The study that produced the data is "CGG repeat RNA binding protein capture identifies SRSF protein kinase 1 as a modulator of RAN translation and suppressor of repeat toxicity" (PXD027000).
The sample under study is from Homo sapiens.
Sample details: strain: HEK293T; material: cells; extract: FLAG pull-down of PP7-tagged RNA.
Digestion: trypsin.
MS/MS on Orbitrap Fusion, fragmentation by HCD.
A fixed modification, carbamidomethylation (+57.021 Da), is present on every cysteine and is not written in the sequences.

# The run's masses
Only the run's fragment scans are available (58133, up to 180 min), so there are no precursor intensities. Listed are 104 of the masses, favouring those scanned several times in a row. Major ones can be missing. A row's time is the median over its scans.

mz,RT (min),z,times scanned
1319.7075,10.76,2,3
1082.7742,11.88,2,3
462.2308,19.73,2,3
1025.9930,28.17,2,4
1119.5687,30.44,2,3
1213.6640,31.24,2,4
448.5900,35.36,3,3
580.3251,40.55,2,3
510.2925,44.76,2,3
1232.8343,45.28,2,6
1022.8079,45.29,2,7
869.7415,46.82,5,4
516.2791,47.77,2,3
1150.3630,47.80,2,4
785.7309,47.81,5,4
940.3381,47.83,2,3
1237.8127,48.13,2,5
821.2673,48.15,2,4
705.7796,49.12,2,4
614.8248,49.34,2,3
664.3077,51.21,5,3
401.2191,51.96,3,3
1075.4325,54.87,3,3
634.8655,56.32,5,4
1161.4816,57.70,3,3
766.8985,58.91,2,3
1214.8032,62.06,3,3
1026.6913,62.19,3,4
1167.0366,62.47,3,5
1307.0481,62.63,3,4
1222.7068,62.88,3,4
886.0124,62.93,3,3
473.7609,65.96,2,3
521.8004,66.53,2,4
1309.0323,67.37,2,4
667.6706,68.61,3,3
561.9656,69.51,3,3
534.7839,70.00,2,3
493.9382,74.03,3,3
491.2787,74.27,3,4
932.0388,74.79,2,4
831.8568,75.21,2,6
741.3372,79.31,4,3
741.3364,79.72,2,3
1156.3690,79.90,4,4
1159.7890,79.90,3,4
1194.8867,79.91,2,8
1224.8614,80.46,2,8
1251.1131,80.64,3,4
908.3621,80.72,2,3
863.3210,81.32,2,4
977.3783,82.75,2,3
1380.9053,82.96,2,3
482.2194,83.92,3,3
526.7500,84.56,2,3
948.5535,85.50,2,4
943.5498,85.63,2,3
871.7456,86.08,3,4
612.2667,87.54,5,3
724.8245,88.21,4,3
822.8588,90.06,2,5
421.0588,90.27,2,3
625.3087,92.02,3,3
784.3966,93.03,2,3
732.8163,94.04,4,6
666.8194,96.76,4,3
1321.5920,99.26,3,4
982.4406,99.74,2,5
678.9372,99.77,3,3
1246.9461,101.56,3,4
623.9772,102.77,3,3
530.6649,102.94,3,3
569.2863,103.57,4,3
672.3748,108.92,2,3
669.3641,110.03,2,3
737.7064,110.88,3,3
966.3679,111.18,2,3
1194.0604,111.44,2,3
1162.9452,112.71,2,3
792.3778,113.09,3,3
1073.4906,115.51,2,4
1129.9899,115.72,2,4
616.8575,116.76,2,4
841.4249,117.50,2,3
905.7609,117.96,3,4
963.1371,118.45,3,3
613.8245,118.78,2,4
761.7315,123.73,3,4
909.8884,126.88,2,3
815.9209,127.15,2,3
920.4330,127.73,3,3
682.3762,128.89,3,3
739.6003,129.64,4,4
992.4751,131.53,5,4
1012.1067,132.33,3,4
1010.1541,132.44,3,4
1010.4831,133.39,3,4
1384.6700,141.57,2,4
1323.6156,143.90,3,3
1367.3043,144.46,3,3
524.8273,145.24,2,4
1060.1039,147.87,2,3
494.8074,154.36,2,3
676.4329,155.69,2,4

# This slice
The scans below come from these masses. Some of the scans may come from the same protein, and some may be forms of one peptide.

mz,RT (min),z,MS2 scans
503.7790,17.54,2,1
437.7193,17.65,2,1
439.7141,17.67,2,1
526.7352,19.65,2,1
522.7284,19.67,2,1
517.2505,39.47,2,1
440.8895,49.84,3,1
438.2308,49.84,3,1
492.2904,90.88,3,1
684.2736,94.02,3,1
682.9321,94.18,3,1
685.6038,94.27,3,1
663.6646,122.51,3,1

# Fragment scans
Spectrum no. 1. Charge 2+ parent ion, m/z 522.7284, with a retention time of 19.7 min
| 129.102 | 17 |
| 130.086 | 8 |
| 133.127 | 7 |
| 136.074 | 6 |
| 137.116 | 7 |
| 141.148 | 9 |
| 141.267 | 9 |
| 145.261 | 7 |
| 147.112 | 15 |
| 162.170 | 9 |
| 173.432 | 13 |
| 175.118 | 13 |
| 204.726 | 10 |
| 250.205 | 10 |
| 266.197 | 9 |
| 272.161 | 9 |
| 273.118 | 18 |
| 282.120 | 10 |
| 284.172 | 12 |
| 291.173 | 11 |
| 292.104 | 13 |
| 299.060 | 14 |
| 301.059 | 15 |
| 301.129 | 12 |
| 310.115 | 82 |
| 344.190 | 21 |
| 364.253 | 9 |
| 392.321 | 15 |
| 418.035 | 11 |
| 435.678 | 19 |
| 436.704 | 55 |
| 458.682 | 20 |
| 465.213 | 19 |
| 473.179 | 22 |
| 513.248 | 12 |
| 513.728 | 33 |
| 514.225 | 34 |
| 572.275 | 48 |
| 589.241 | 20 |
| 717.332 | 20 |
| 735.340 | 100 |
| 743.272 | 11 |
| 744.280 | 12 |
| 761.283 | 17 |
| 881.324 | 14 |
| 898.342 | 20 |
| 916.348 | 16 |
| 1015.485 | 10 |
Ion assignments: y1 147.112, y2 284.172, y5 572.275, y6 735.340, y7++ 436.704, y8++ 465.213, b3 310.115, b4 473.179, b7 761.283, b8 898.342, y1-H2O 129.102, y1-NH3 130.086, y6-H2O 717.332, b3-H2O 292.104, b7-H2O 743.272, b8-NH3 881.324, a3 282.120, parent-H2O++ 513.728, internal HY 301.129, Y immonium 136.074
Possible identities:
* DGHYSNSHK | 0.99

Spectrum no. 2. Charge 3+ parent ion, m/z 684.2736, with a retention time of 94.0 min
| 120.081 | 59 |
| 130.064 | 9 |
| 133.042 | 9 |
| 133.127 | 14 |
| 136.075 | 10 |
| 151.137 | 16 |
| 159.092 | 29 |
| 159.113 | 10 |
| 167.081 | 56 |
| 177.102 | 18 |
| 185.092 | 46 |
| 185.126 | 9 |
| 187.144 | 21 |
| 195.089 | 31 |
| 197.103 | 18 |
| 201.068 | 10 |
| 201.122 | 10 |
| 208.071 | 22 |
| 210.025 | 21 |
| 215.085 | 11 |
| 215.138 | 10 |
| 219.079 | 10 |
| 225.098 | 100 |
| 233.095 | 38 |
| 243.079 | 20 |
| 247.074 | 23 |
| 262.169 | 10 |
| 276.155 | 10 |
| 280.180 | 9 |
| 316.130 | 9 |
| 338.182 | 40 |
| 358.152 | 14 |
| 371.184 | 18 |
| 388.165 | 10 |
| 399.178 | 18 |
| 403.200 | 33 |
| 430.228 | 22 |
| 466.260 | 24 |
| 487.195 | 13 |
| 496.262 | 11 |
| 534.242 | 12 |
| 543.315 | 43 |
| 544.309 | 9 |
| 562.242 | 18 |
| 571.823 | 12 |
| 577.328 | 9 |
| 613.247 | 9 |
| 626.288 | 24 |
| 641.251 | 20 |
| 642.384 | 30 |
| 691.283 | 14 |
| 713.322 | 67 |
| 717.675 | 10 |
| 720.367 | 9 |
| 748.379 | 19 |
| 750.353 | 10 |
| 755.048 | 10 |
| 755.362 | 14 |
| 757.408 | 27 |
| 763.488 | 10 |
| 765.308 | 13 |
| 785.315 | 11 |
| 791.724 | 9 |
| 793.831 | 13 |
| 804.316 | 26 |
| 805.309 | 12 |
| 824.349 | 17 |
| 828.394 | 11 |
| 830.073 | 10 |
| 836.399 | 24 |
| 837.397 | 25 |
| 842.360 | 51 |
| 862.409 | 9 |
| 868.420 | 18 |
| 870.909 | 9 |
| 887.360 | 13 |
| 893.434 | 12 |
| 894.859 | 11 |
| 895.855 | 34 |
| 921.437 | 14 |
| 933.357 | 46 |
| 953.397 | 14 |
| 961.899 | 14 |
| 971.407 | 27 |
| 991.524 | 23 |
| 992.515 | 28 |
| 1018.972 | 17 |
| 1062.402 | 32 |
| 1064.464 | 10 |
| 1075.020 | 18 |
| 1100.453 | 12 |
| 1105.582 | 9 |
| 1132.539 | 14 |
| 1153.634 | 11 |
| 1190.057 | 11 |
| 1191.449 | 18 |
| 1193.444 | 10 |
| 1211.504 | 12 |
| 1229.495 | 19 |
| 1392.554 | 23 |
Ion assignments: y1 151.137, y2 280.180, y3 466.260, y4 626.288, y5 713.322, y6 842.360, y7 971.407, y8 1100.453, y9 1229.495, y10 1392.554, y11++ 765.308, y12++ 793.831, y14++ 895.855, y1-H2O 133.127, y2-H2O 262.169, y6-H2O 824.349, y7-H2O 953.397, y12-NH3++ 785.315, y14-NH3++ 887.360, b2-H2O 243.079, b6-H2O 641.251, b7-H2O 804.316, b8-H2O 933.357, b9-H2O 1062.402, b10-H2O 1191.449, a2 233.095, internal GHY 358.152, internal GFGH 399.178, internal GHYE 487.195, F immonium 120.081, C(cam) immonium 133.042, Y immonium 136.075, W immonium 159.092
Possible identities:
* EMGFGHYEEEESCWEK[Label:2H(4)] | 0.99

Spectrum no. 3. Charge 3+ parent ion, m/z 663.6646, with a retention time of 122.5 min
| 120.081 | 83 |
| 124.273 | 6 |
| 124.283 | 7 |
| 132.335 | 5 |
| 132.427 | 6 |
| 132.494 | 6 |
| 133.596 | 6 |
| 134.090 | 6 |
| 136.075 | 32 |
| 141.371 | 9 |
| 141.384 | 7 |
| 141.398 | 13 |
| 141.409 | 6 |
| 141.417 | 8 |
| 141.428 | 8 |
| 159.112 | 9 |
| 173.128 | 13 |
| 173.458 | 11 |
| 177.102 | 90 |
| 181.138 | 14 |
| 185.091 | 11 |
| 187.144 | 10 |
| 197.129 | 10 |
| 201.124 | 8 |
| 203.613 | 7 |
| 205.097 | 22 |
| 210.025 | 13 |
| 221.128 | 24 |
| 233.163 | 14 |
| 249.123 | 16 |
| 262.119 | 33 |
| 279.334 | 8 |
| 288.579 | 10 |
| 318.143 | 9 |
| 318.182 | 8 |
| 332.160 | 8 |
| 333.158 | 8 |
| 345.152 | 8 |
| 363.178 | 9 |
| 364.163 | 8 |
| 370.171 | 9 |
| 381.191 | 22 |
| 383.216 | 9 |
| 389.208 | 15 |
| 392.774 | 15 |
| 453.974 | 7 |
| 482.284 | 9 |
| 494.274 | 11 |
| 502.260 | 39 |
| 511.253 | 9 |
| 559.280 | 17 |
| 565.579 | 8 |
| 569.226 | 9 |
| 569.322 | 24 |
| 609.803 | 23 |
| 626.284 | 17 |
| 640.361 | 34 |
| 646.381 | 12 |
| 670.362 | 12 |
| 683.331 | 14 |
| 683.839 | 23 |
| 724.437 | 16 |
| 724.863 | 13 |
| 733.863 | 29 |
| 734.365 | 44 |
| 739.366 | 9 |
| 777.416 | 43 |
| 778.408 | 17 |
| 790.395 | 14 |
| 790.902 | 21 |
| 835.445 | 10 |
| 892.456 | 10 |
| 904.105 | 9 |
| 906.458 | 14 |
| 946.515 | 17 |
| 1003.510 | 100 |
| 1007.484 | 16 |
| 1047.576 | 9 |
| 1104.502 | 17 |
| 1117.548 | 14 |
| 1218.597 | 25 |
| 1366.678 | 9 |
Ion assignments: none
Possible identities: no confident match

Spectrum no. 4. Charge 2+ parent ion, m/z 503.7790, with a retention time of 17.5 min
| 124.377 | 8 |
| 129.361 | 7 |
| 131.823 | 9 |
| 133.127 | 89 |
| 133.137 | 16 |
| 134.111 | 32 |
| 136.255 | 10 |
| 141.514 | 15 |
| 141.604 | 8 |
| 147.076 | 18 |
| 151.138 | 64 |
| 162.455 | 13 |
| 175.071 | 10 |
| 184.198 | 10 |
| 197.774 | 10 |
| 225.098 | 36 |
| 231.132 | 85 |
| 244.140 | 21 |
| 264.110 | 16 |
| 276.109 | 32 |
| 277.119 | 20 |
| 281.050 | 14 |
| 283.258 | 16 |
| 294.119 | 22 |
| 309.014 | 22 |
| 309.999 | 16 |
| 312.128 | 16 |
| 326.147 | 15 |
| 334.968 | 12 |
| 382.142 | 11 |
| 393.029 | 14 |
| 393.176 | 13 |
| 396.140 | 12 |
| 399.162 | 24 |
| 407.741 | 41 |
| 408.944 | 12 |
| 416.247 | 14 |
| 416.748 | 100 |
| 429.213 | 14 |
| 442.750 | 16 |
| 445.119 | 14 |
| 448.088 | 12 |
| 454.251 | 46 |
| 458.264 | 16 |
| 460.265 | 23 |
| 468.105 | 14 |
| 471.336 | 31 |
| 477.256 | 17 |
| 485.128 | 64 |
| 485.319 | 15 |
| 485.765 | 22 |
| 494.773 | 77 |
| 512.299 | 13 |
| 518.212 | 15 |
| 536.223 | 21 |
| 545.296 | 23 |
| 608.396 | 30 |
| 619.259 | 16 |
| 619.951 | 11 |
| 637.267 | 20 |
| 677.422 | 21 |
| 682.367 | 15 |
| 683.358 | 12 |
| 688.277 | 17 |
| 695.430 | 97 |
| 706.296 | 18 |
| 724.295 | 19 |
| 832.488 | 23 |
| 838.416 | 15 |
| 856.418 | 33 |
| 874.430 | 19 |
Ion assignments: y1 151.138, y2 283.258, y4 471.336, y5 608.396, y6 695.430, y7 832.488, y7++ 416.748, y8++ 460.265, b2 175.071, b3 312.128, b4 399.162, b5 536.223, b6 637.267, b7 724.295, b8 856.418, y1-H2O 133.127, y1-NH3 134.111, y6-H2O 677.422, y7-H2O++ 407.741, b3-H2O 294.119, b5-H2O 518.212, b6-H2O 619.259, b7-H2O 706.296, b8-H2O 838.416, a2 147.076, parent-H2O++ 494.773, internal SH 225.098, internal SHT 326.147, internal HTSK[Label:2H(4)] 458.264
Possible identities:
* SSHSHTSK[Label:2H(4)]K[Label:2H(4)] | 0.99

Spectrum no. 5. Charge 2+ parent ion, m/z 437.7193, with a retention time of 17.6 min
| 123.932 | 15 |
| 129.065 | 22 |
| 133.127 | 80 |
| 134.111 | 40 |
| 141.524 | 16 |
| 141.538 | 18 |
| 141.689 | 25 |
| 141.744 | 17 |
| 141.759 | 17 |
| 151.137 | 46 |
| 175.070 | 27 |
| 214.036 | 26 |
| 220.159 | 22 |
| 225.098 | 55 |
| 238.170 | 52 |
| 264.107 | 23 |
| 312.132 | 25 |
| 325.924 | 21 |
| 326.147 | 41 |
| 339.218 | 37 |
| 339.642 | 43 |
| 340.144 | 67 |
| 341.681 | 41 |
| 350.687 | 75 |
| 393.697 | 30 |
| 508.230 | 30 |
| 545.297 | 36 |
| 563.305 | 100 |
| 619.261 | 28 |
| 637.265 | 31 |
Against scan 4, the neutral mass is about 132.12 Da lighter. Shared peaks include scan 4's b2, b3, b6 and y1. Shifted by that mass, divided by the ion's charge: that scan's y4 to 339.218 (y3 here), y6 to 563.305 (y5 here), y7++ to 350.687 (y6++ here).
Ion assignments: y1 151.137, y2 238.170, y3 339.218, y5 563.305, y6++ 350.687, b2 175.070, b3 312.132, b6 637.265, y1-H2O 133.127, y1-NH3 134.111, y2-H2O 220.159, y5-H2O 545.297, y6-H2O++ 341.681, b6-H2O 619.261, internal SH 225.098, internal SHT 326.147
Possible identities:
* SSHSHTSK[Label:2H(4)] | 0.99

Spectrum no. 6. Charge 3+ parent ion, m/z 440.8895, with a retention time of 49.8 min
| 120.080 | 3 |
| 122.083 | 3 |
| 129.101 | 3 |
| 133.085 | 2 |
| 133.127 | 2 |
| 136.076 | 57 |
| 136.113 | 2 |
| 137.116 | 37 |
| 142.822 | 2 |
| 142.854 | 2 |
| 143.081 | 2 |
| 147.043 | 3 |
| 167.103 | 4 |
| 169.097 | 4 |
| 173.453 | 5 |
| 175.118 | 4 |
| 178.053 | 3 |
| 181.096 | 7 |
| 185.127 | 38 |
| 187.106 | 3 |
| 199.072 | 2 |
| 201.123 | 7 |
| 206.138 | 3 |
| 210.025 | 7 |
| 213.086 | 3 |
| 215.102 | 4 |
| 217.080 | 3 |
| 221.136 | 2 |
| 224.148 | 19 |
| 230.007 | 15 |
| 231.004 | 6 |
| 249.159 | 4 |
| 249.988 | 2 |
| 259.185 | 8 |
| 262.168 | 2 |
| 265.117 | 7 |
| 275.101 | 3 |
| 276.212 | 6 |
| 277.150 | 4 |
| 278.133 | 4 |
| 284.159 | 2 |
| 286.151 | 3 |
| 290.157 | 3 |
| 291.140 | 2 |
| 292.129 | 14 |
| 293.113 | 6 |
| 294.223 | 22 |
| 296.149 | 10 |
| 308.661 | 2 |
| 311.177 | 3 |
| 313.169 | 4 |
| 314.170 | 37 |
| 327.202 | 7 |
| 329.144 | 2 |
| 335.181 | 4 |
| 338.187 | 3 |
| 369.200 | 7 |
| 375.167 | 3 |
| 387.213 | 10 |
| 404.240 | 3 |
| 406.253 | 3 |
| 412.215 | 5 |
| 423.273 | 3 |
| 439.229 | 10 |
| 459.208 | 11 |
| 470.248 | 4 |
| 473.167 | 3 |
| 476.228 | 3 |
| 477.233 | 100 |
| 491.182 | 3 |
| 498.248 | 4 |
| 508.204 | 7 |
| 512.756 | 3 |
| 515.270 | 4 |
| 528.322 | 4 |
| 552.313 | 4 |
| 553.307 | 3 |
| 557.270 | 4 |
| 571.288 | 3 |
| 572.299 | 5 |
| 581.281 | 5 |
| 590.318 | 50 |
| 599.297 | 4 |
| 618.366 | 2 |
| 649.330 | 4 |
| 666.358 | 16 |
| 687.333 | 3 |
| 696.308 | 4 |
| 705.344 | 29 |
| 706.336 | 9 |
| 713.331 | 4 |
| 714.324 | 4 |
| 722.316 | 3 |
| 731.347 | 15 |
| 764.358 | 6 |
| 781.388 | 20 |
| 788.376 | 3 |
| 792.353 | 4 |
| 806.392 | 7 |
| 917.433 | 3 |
Ion assignments: y1 185.127, y2 314.170, y3 477.233, y4 590.318, y5 705.344, y6 806.392, b2 224.148, b3 387.213, b4 515.270, b5++ 308.661, b6 731.347, y5-H2O 687.333, y6-H2O 788.376, y7-NH3 917.433, b2-H2O 206.138, b3-H2O 369.200, b4-NH3 498.248, b5-NH3 599.297, b6-H2O 713.331, b6-NH3 714.324, internal TD-H2O 199.072, internal TD 217.080, internal YE-CO 265.117, internal YE-H2O 275.101, internal YQ 292.129, internal YE 293.113, internal YQTD 508.204, Y immonium 136.076
Possible identities:
* SK[Label:13C(6)15N(2)]YQTDLYER[Label:13C(6)15N(4)] | 0.99

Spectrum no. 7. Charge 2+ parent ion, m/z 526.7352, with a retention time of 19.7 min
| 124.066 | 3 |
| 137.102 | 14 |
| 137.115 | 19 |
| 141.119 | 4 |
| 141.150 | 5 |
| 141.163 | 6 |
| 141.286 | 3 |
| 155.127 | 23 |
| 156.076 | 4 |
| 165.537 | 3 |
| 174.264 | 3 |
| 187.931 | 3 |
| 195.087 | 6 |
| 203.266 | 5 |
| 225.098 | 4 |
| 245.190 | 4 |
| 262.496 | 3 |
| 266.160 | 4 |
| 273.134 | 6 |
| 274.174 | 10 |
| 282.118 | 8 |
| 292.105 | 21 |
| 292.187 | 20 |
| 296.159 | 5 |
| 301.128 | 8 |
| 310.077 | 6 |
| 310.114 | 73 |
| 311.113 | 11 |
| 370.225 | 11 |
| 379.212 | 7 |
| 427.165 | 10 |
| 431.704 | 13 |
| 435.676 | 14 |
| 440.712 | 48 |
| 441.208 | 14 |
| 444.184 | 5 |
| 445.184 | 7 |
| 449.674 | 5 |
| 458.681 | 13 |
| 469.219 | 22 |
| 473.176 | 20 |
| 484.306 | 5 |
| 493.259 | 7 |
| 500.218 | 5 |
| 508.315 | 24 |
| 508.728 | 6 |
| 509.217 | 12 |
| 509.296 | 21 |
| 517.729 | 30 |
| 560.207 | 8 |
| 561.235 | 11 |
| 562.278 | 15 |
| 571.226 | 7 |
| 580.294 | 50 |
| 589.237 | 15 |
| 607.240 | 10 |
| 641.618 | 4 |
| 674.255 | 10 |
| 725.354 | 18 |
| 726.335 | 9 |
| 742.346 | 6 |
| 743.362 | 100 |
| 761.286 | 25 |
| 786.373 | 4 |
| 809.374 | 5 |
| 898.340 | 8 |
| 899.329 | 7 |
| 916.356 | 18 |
Compared with scan 1, the neutral mass is about 8.01 Da heavier. Recurring here: that scan's b3, b4, b7 and b8. Moved by the same mass, divided by the ion's charge: that scan's y1 to 155.127, y2 to 292.187, y5 to 580.294, y6 to 743.362, y7++ to 440.712.
Ion assignments: y1 155.127, y2 292.187, y3 379.212, y4 493.259, y5 580.294, y6 743.362, y7++ 440.712, y8++ 469.219, b3 310.114, b4 473.176, b5 560.207, b6 674.255, b7 761.286, b8 898.340, b8++ 449.674, y1-H2O 137.115, y2-H2O 274.174, y5-H2O 562.278, y6-H2O 725.354, y6-NH3 726.335, y7-H2O++ 431.704, b3-H2O 292.105, a3 282.118, a4 445.184, parent-H2O++ 517.729, internal GH 195.087, internal SH 225.098, internal HY-CO 273.134, internal HY 301.128
Possible identities:
* DGHYSNSHK[Label:13C(6)15N(2)] | 0.99

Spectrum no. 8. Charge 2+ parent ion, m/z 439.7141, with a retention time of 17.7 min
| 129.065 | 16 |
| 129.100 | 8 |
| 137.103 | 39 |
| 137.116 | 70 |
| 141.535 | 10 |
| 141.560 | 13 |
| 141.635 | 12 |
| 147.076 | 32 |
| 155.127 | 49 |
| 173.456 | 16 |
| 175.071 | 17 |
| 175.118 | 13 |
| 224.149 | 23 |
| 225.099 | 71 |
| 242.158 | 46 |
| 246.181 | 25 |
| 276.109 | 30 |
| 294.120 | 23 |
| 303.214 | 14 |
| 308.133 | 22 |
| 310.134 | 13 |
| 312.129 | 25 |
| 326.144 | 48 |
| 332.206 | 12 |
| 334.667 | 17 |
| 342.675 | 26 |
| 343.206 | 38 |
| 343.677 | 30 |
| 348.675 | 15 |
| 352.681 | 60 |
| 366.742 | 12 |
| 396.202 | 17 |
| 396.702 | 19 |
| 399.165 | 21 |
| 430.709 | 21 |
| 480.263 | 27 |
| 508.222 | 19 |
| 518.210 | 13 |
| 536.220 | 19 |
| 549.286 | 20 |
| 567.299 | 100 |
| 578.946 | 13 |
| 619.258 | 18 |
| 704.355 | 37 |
Against scan 5, the neutral mass is about 3.99 Da heavier. Shared peaks include that scan's b2 and b3. Moved by the same mass, divided by the ion's charge: scan 5's y1 to 155.127, y2 to 242.158, y3 to 343.206, y5 to 567.299, y6++ to 352.681.
Ion assignments: y1 155.127, y2 242.158, y3 343.206, y4 480.263, y5 567.299, y6 704.355, y6++ 352.681, y7++ 396.202, b2 175.071, b3 312.129, b4 399.165, b5 536.220, y1-H2O 137.116, y2-H2O 224.149, y5-H2O 549.286, y6-H2O++ 343.677, b3-H2O 294.120, b5-H2O 518.210, b6-H2O 619.258, b6-H2O++ 310.134, a2 147.076, a5 508.222, parent-H2O++ 430.709, internal SH 225.099, internal SHT-H2O 308.133, internal SHT 326.144
Possible identities:
* SSHSHTSK[Label:13C(6)15N(2)] | 0.99

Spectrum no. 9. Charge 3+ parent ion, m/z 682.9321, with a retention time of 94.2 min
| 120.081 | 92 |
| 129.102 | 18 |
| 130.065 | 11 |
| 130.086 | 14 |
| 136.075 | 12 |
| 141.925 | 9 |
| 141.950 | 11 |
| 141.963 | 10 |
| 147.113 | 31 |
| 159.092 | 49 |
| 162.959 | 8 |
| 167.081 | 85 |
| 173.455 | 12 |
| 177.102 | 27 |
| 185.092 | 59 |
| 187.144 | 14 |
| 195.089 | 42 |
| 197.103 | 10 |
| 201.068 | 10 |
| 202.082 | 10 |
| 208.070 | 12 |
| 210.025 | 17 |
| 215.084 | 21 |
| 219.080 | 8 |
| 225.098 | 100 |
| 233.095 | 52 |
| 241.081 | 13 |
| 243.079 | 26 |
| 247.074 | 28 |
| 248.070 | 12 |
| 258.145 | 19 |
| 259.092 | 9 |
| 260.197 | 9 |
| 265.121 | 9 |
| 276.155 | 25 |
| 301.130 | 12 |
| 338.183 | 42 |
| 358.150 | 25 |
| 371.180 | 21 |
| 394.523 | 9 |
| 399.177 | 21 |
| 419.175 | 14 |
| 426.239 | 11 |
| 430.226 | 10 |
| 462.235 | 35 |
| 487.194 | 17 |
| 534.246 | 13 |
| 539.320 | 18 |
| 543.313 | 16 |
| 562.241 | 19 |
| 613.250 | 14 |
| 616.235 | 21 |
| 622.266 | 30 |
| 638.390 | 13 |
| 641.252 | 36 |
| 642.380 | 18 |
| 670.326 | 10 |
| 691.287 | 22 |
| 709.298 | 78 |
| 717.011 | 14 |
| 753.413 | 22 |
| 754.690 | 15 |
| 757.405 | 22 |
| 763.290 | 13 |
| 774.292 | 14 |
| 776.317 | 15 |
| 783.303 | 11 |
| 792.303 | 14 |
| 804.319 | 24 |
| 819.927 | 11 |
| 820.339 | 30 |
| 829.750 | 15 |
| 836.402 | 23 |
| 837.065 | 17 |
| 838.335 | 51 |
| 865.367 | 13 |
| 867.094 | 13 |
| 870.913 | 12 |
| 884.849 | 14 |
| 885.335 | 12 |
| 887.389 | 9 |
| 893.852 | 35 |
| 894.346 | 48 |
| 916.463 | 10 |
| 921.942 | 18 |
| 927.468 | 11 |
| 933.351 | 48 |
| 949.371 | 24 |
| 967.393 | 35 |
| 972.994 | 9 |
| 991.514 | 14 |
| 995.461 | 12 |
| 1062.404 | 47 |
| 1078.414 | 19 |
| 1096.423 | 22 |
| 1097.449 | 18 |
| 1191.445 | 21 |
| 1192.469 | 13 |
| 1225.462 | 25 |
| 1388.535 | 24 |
Against scan 2, this peptide measures about 4.02 Da lighter. Moved by the same mass: scan 2's y1 to 147.113, y2 to 276.155, y3 to 462.235, y4 to 622.266, y5 to 709.298.
Ion assignments: y1 147.113, y2 276.155, y3 462.235, y4 622.266, y5 709.298, y6 838.335, y7 967.393, y8 1096.423, y9 1225.462, y10 1388.535, y11++ 763.290, y14++ 893.852, y1-H2O 129.102, y1-NH3 130.086, y2-H2O 258.145, y5-H2O 691.287, y6-H2O 820.339, y7-H2O 949.371, y8-H2O 1078.414, y12-NH3++ 783.303, y14-H2O++ 884.849, y14-NH3++ 885.335, b2-H2O 243.079, b6-H2O 641.252, b7-H2O 804.319, b8-H2O 933.351, b9-H2O 1062.404, b10-H2O 1191.445, a2 233.095, internal GH 195.089, internal EE-H2O 241.081, internal SC 248.070, internal EE 259.092, internal HY 301.130, internal GHY 358.150, internal GFGH 399.177, internal GHYE 487.194, F immonium 120.081, Y immonium 136.075, W immonium 159.092
Possible identities:
* EMGFGHYEEEESCWEK | 0.99

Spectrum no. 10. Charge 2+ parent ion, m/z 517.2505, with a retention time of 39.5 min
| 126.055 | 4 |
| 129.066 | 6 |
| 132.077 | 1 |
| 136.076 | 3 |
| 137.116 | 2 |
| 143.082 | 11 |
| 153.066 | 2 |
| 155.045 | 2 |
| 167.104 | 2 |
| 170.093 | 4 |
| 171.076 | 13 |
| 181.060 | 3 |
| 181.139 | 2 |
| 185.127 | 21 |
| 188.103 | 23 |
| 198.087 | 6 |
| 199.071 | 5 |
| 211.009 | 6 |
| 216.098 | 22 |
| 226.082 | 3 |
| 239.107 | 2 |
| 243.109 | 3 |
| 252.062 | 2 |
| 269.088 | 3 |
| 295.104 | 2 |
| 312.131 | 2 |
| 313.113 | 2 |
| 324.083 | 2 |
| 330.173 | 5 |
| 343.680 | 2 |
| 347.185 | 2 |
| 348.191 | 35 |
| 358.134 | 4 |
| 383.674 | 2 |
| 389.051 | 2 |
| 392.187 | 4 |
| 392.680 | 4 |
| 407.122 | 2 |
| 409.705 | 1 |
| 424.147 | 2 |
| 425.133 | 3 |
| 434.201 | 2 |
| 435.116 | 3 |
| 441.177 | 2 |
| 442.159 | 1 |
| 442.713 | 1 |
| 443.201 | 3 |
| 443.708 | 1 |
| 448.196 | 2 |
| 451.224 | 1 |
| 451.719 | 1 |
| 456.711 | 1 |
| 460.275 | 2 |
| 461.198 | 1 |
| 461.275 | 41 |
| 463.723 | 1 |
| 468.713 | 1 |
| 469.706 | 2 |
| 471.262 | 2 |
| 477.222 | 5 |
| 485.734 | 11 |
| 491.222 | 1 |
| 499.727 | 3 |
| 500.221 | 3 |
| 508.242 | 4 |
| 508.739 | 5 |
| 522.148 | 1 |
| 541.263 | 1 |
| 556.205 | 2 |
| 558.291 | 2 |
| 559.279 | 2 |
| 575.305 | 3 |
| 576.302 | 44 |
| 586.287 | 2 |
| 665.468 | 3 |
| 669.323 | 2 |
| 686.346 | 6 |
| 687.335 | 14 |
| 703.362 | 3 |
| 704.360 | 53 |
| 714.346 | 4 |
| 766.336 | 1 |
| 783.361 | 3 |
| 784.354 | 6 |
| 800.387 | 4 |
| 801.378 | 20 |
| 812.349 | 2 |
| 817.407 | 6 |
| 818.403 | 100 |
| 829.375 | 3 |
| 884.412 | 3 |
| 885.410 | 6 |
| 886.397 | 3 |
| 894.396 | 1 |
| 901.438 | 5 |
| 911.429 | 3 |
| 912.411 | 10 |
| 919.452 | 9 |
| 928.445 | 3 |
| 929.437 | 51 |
Ion assignments: y1 185.127, y2 348.191, y3 461.275, y4 576.302, y5 704.360, y6 818.403, y6++ 409.705, y7 919.452, b2 216.098, y4-H2O 558.291, y4-NH3 559.279, y5-H2O 686.346, y5-NH3 687.335, y5-H2O++ 343.680, y6-H2O 800.387, y6-NH3 801.378, y7-H2O 901.438, y7-H2O++ 451.224, y7-NH3++ 451.719, b2-H2O 198.087, b2-NH3 199.071, b3-H2O 312.131, b3-NH3 313.113, b4-NH3 441.177, b5-NH3 556.205, a2 188.103, parent-H2O++ 508.242, parent-NH3++ 508.739, internal NQ 243.109, internal NQD 358.134, Y immonium 136.076
Possible identities:
* NTNQDIYR[Label:13C(6)15N(4)] | 0.99

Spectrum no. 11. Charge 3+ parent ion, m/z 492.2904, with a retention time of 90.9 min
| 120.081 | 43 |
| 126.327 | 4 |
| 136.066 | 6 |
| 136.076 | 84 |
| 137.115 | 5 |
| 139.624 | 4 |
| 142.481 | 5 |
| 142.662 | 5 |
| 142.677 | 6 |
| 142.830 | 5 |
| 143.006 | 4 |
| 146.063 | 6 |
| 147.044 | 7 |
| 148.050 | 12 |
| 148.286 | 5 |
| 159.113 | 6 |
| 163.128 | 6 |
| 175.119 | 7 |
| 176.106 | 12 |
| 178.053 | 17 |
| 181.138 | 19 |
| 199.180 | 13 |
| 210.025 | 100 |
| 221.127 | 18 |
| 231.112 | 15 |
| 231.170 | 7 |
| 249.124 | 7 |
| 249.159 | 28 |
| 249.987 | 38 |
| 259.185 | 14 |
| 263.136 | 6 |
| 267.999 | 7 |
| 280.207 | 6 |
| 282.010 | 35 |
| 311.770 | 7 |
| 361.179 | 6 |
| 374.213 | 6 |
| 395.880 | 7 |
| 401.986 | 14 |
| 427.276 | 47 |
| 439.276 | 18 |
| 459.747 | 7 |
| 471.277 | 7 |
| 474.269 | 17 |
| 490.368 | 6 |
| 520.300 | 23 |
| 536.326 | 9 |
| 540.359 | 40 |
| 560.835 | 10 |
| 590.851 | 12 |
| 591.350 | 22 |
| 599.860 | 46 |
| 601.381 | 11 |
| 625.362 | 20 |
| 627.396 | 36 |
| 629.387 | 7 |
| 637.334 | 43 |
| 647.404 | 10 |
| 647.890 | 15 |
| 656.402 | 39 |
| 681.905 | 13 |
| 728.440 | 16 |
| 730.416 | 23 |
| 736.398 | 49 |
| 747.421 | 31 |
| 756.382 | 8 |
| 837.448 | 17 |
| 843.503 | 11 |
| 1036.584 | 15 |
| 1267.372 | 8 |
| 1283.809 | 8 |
Ion assignments: y1 181.138, y2 280.207, y3 427.276, y4 540.359, y5 627.396, y6 728.440, y9 1036.584, y10++ 599.860, y11++ 656.402, b3 439.276, b4 536.326, b6 747.421, b6++ 374.213, y1-H2O 163.128, y10-H2O++ 590.851, y10-NH3++ 591.350, y11-H2O++ 647.404, y11-NH3++ 647.890, b8-NH3++ 459.747, a2 249.159, internal R[Label:13C(6)]PPN 471.277, F immonium 120.081, Y immonium 136.076
Possible identities:
* YLR[Label:13C(6)]PPNTSLFVR[Label:13C(6)] | 0.99

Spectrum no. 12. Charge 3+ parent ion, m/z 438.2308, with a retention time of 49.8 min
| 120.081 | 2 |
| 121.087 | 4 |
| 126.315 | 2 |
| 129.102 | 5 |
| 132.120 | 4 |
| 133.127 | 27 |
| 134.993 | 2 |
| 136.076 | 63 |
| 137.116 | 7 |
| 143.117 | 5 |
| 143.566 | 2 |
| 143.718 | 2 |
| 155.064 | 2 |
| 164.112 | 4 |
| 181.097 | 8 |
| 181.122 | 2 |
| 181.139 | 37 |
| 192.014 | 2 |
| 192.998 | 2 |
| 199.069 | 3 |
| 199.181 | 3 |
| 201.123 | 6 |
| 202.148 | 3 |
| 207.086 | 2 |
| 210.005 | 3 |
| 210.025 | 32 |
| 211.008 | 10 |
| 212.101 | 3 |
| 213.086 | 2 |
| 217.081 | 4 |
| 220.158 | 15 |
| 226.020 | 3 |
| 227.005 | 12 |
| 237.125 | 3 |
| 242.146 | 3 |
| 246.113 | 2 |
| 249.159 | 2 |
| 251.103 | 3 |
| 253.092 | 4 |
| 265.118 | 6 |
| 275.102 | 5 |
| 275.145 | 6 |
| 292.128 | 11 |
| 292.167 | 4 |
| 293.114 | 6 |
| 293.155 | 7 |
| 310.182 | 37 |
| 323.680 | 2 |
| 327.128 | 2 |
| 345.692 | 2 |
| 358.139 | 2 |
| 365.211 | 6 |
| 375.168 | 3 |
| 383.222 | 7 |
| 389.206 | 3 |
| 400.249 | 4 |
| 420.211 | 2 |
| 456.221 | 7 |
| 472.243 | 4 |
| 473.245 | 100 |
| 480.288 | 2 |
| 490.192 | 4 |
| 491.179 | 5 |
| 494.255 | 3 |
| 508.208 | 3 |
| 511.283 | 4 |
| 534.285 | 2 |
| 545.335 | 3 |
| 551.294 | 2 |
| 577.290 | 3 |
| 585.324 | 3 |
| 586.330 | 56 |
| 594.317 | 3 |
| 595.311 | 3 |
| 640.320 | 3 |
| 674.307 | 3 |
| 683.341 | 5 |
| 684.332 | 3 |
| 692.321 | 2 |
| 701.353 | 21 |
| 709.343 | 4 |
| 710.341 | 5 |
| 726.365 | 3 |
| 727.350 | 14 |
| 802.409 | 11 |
Ion assignments: y1 181.139, y2 310.182, y3 473.245, y3++ 237.125, y4 586.330, y5 701.353, y6 802.409, b2 220.158, b3 383.222, b4 511.283, b6 727.350, y1-NH3 164.112, y2-H2O 292.167, y2-NH3 293.155, y3-NH3 456.221, y5-H2O 683.341, y5-NH3 684.332, b2-H2O 202.148, b3-H2O 365.211, b4-NH3 494.255, b5-H2O 594.317, b5-NH3 595.311, b6-H2O 709.343, b6-NH3 710.341, internal TD-H2O 199.069, internal TD 217.081, internal YE-CO 265.118, internal YE-H2O 275.102, internal YQ 292.128, internal YE 293.114, Y immonium 136.076
Possible identities:
* SK[Label:2H(4)]YQTDLYER[Label:13C(6)] | 0.98

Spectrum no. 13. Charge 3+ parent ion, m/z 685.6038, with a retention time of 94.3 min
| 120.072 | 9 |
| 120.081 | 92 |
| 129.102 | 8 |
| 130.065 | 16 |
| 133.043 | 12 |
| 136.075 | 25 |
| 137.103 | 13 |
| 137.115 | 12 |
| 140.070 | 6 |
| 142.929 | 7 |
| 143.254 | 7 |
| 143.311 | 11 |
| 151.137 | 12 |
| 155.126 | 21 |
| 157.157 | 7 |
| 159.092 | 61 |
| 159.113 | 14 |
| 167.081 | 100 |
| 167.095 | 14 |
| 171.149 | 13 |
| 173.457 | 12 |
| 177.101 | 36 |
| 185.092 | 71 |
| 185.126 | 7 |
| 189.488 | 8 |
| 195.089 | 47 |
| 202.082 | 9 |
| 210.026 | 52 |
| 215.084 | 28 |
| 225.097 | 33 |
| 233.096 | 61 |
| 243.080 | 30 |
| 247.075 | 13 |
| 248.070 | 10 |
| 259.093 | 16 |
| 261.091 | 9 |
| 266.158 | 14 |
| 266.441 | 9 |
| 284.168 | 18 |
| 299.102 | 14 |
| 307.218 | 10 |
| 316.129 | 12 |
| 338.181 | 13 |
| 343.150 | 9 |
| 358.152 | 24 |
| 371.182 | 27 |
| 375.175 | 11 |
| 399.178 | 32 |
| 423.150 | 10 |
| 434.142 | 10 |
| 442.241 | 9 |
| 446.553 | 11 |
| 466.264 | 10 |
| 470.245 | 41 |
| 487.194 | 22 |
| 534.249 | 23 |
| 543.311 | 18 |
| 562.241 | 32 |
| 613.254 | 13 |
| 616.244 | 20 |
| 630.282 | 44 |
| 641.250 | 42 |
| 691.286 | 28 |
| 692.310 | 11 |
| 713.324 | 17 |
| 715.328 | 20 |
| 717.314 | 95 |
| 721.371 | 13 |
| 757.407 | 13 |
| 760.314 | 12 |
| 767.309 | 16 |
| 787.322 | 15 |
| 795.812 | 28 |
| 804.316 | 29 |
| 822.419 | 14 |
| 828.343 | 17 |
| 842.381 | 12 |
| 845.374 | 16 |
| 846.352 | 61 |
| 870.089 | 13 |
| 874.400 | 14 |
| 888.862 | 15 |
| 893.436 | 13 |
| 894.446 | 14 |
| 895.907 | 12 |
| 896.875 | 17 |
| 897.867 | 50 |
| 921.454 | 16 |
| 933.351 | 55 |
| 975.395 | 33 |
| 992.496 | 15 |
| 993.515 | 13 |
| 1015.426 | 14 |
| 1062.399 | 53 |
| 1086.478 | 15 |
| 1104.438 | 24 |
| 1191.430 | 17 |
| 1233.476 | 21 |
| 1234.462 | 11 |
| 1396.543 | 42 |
Compared with scan 9, the neutral mass is about 8.02 Da heavier. Moved by the same mass: that scan's y1 to 155.126, y2 to 284.168, y3 to 470.245, y4 to 630.282, y5 to 717.314.
Ion assignments: y1 155.126, y2 284.168, y3 470.245, y4 630.282, y5 717.314, y6 846.352, y7 975.395, y8 1104.438, y9 1233.476, y10 1396.543, y11++ 767.309, y12++ 795.812, y14++ 897.867, b2 261.091, y1-H2O 137.115, y2-H2O 266.158, y4-NH3 613.254, y6-H2O 828.343, y14-H2O++ 888.862, b2-H2O 243.080, b6-H2O 641.250, b7-H2O 804.316, b8-H2O 933.351, b9-H2O 1062.399, b10-H2O 1191.430, a2 233.096, internal GH 195.089, internal SC 248.070, internal EE 259.093, internal WE 316.129, internal GHY 358.152, internal GFGH 399.178, internal GHYE 487.194, F immonium 120.081, C(cam) immonium 133.043, Y immonium 136.075, W immonium 159.092
Possible identities:
* EMGFGHYEEEESCWEK[Label:13C(6)15N(2)] | 0.99

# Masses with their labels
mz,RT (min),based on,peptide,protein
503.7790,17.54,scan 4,SSHSHTSK[Label:2H(4)]K[Label:2H(4)],PPIL4
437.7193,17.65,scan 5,SSHSHTSK[Label:2H(4)],PPIL4
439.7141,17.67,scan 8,SSHSHTSK[Label:13C(6)15N(2)],PPIL4
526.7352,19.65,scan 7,DGHYSNSHK[Label:13C(6)15N(2)],PPIL4
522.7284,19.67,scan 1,DGHYSNSHK,PPIL4
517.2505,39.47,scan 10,NTNQDIYR[Label:13C(6)15N(4)],PPIL4
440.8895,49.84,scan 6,SK[Label:13C(6)15N(2)]YQTDLYER[Label:13C(6)15N(4)],PPIL4
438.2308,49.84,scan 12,SK[Label:2H(4)]YQTDLYER[Label:13C(6)],PPIL4
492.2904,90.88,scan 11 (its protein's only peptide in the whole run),YLR[Label:13C(6)]PPNTSLFVR[Label:13C(6)],SRSF10 (rests on one peptide)
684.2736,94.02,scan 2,EMGFGHYEEEESCWEK[Label:2H(4)],PPIL4
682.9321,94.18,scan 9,EMGFGHYEEEESCWEK,PPIL4
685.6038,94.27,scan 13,EMGFGHYEEEESCWEK[Label:13C(6)15N(2)],PPIL4
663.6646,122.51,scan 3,no label,-

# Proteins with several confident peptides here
- Scans 1, 2, 4, 5, 6, 7, 8, 9, 10, 12 and 13: 6 peptides of Peptidyl-prolyl cis-trans isomerase-like 4 (PPIL4, Q8WUA2). These scans cover residues 376-384, 406-429 and 450-468 of its 492 residues.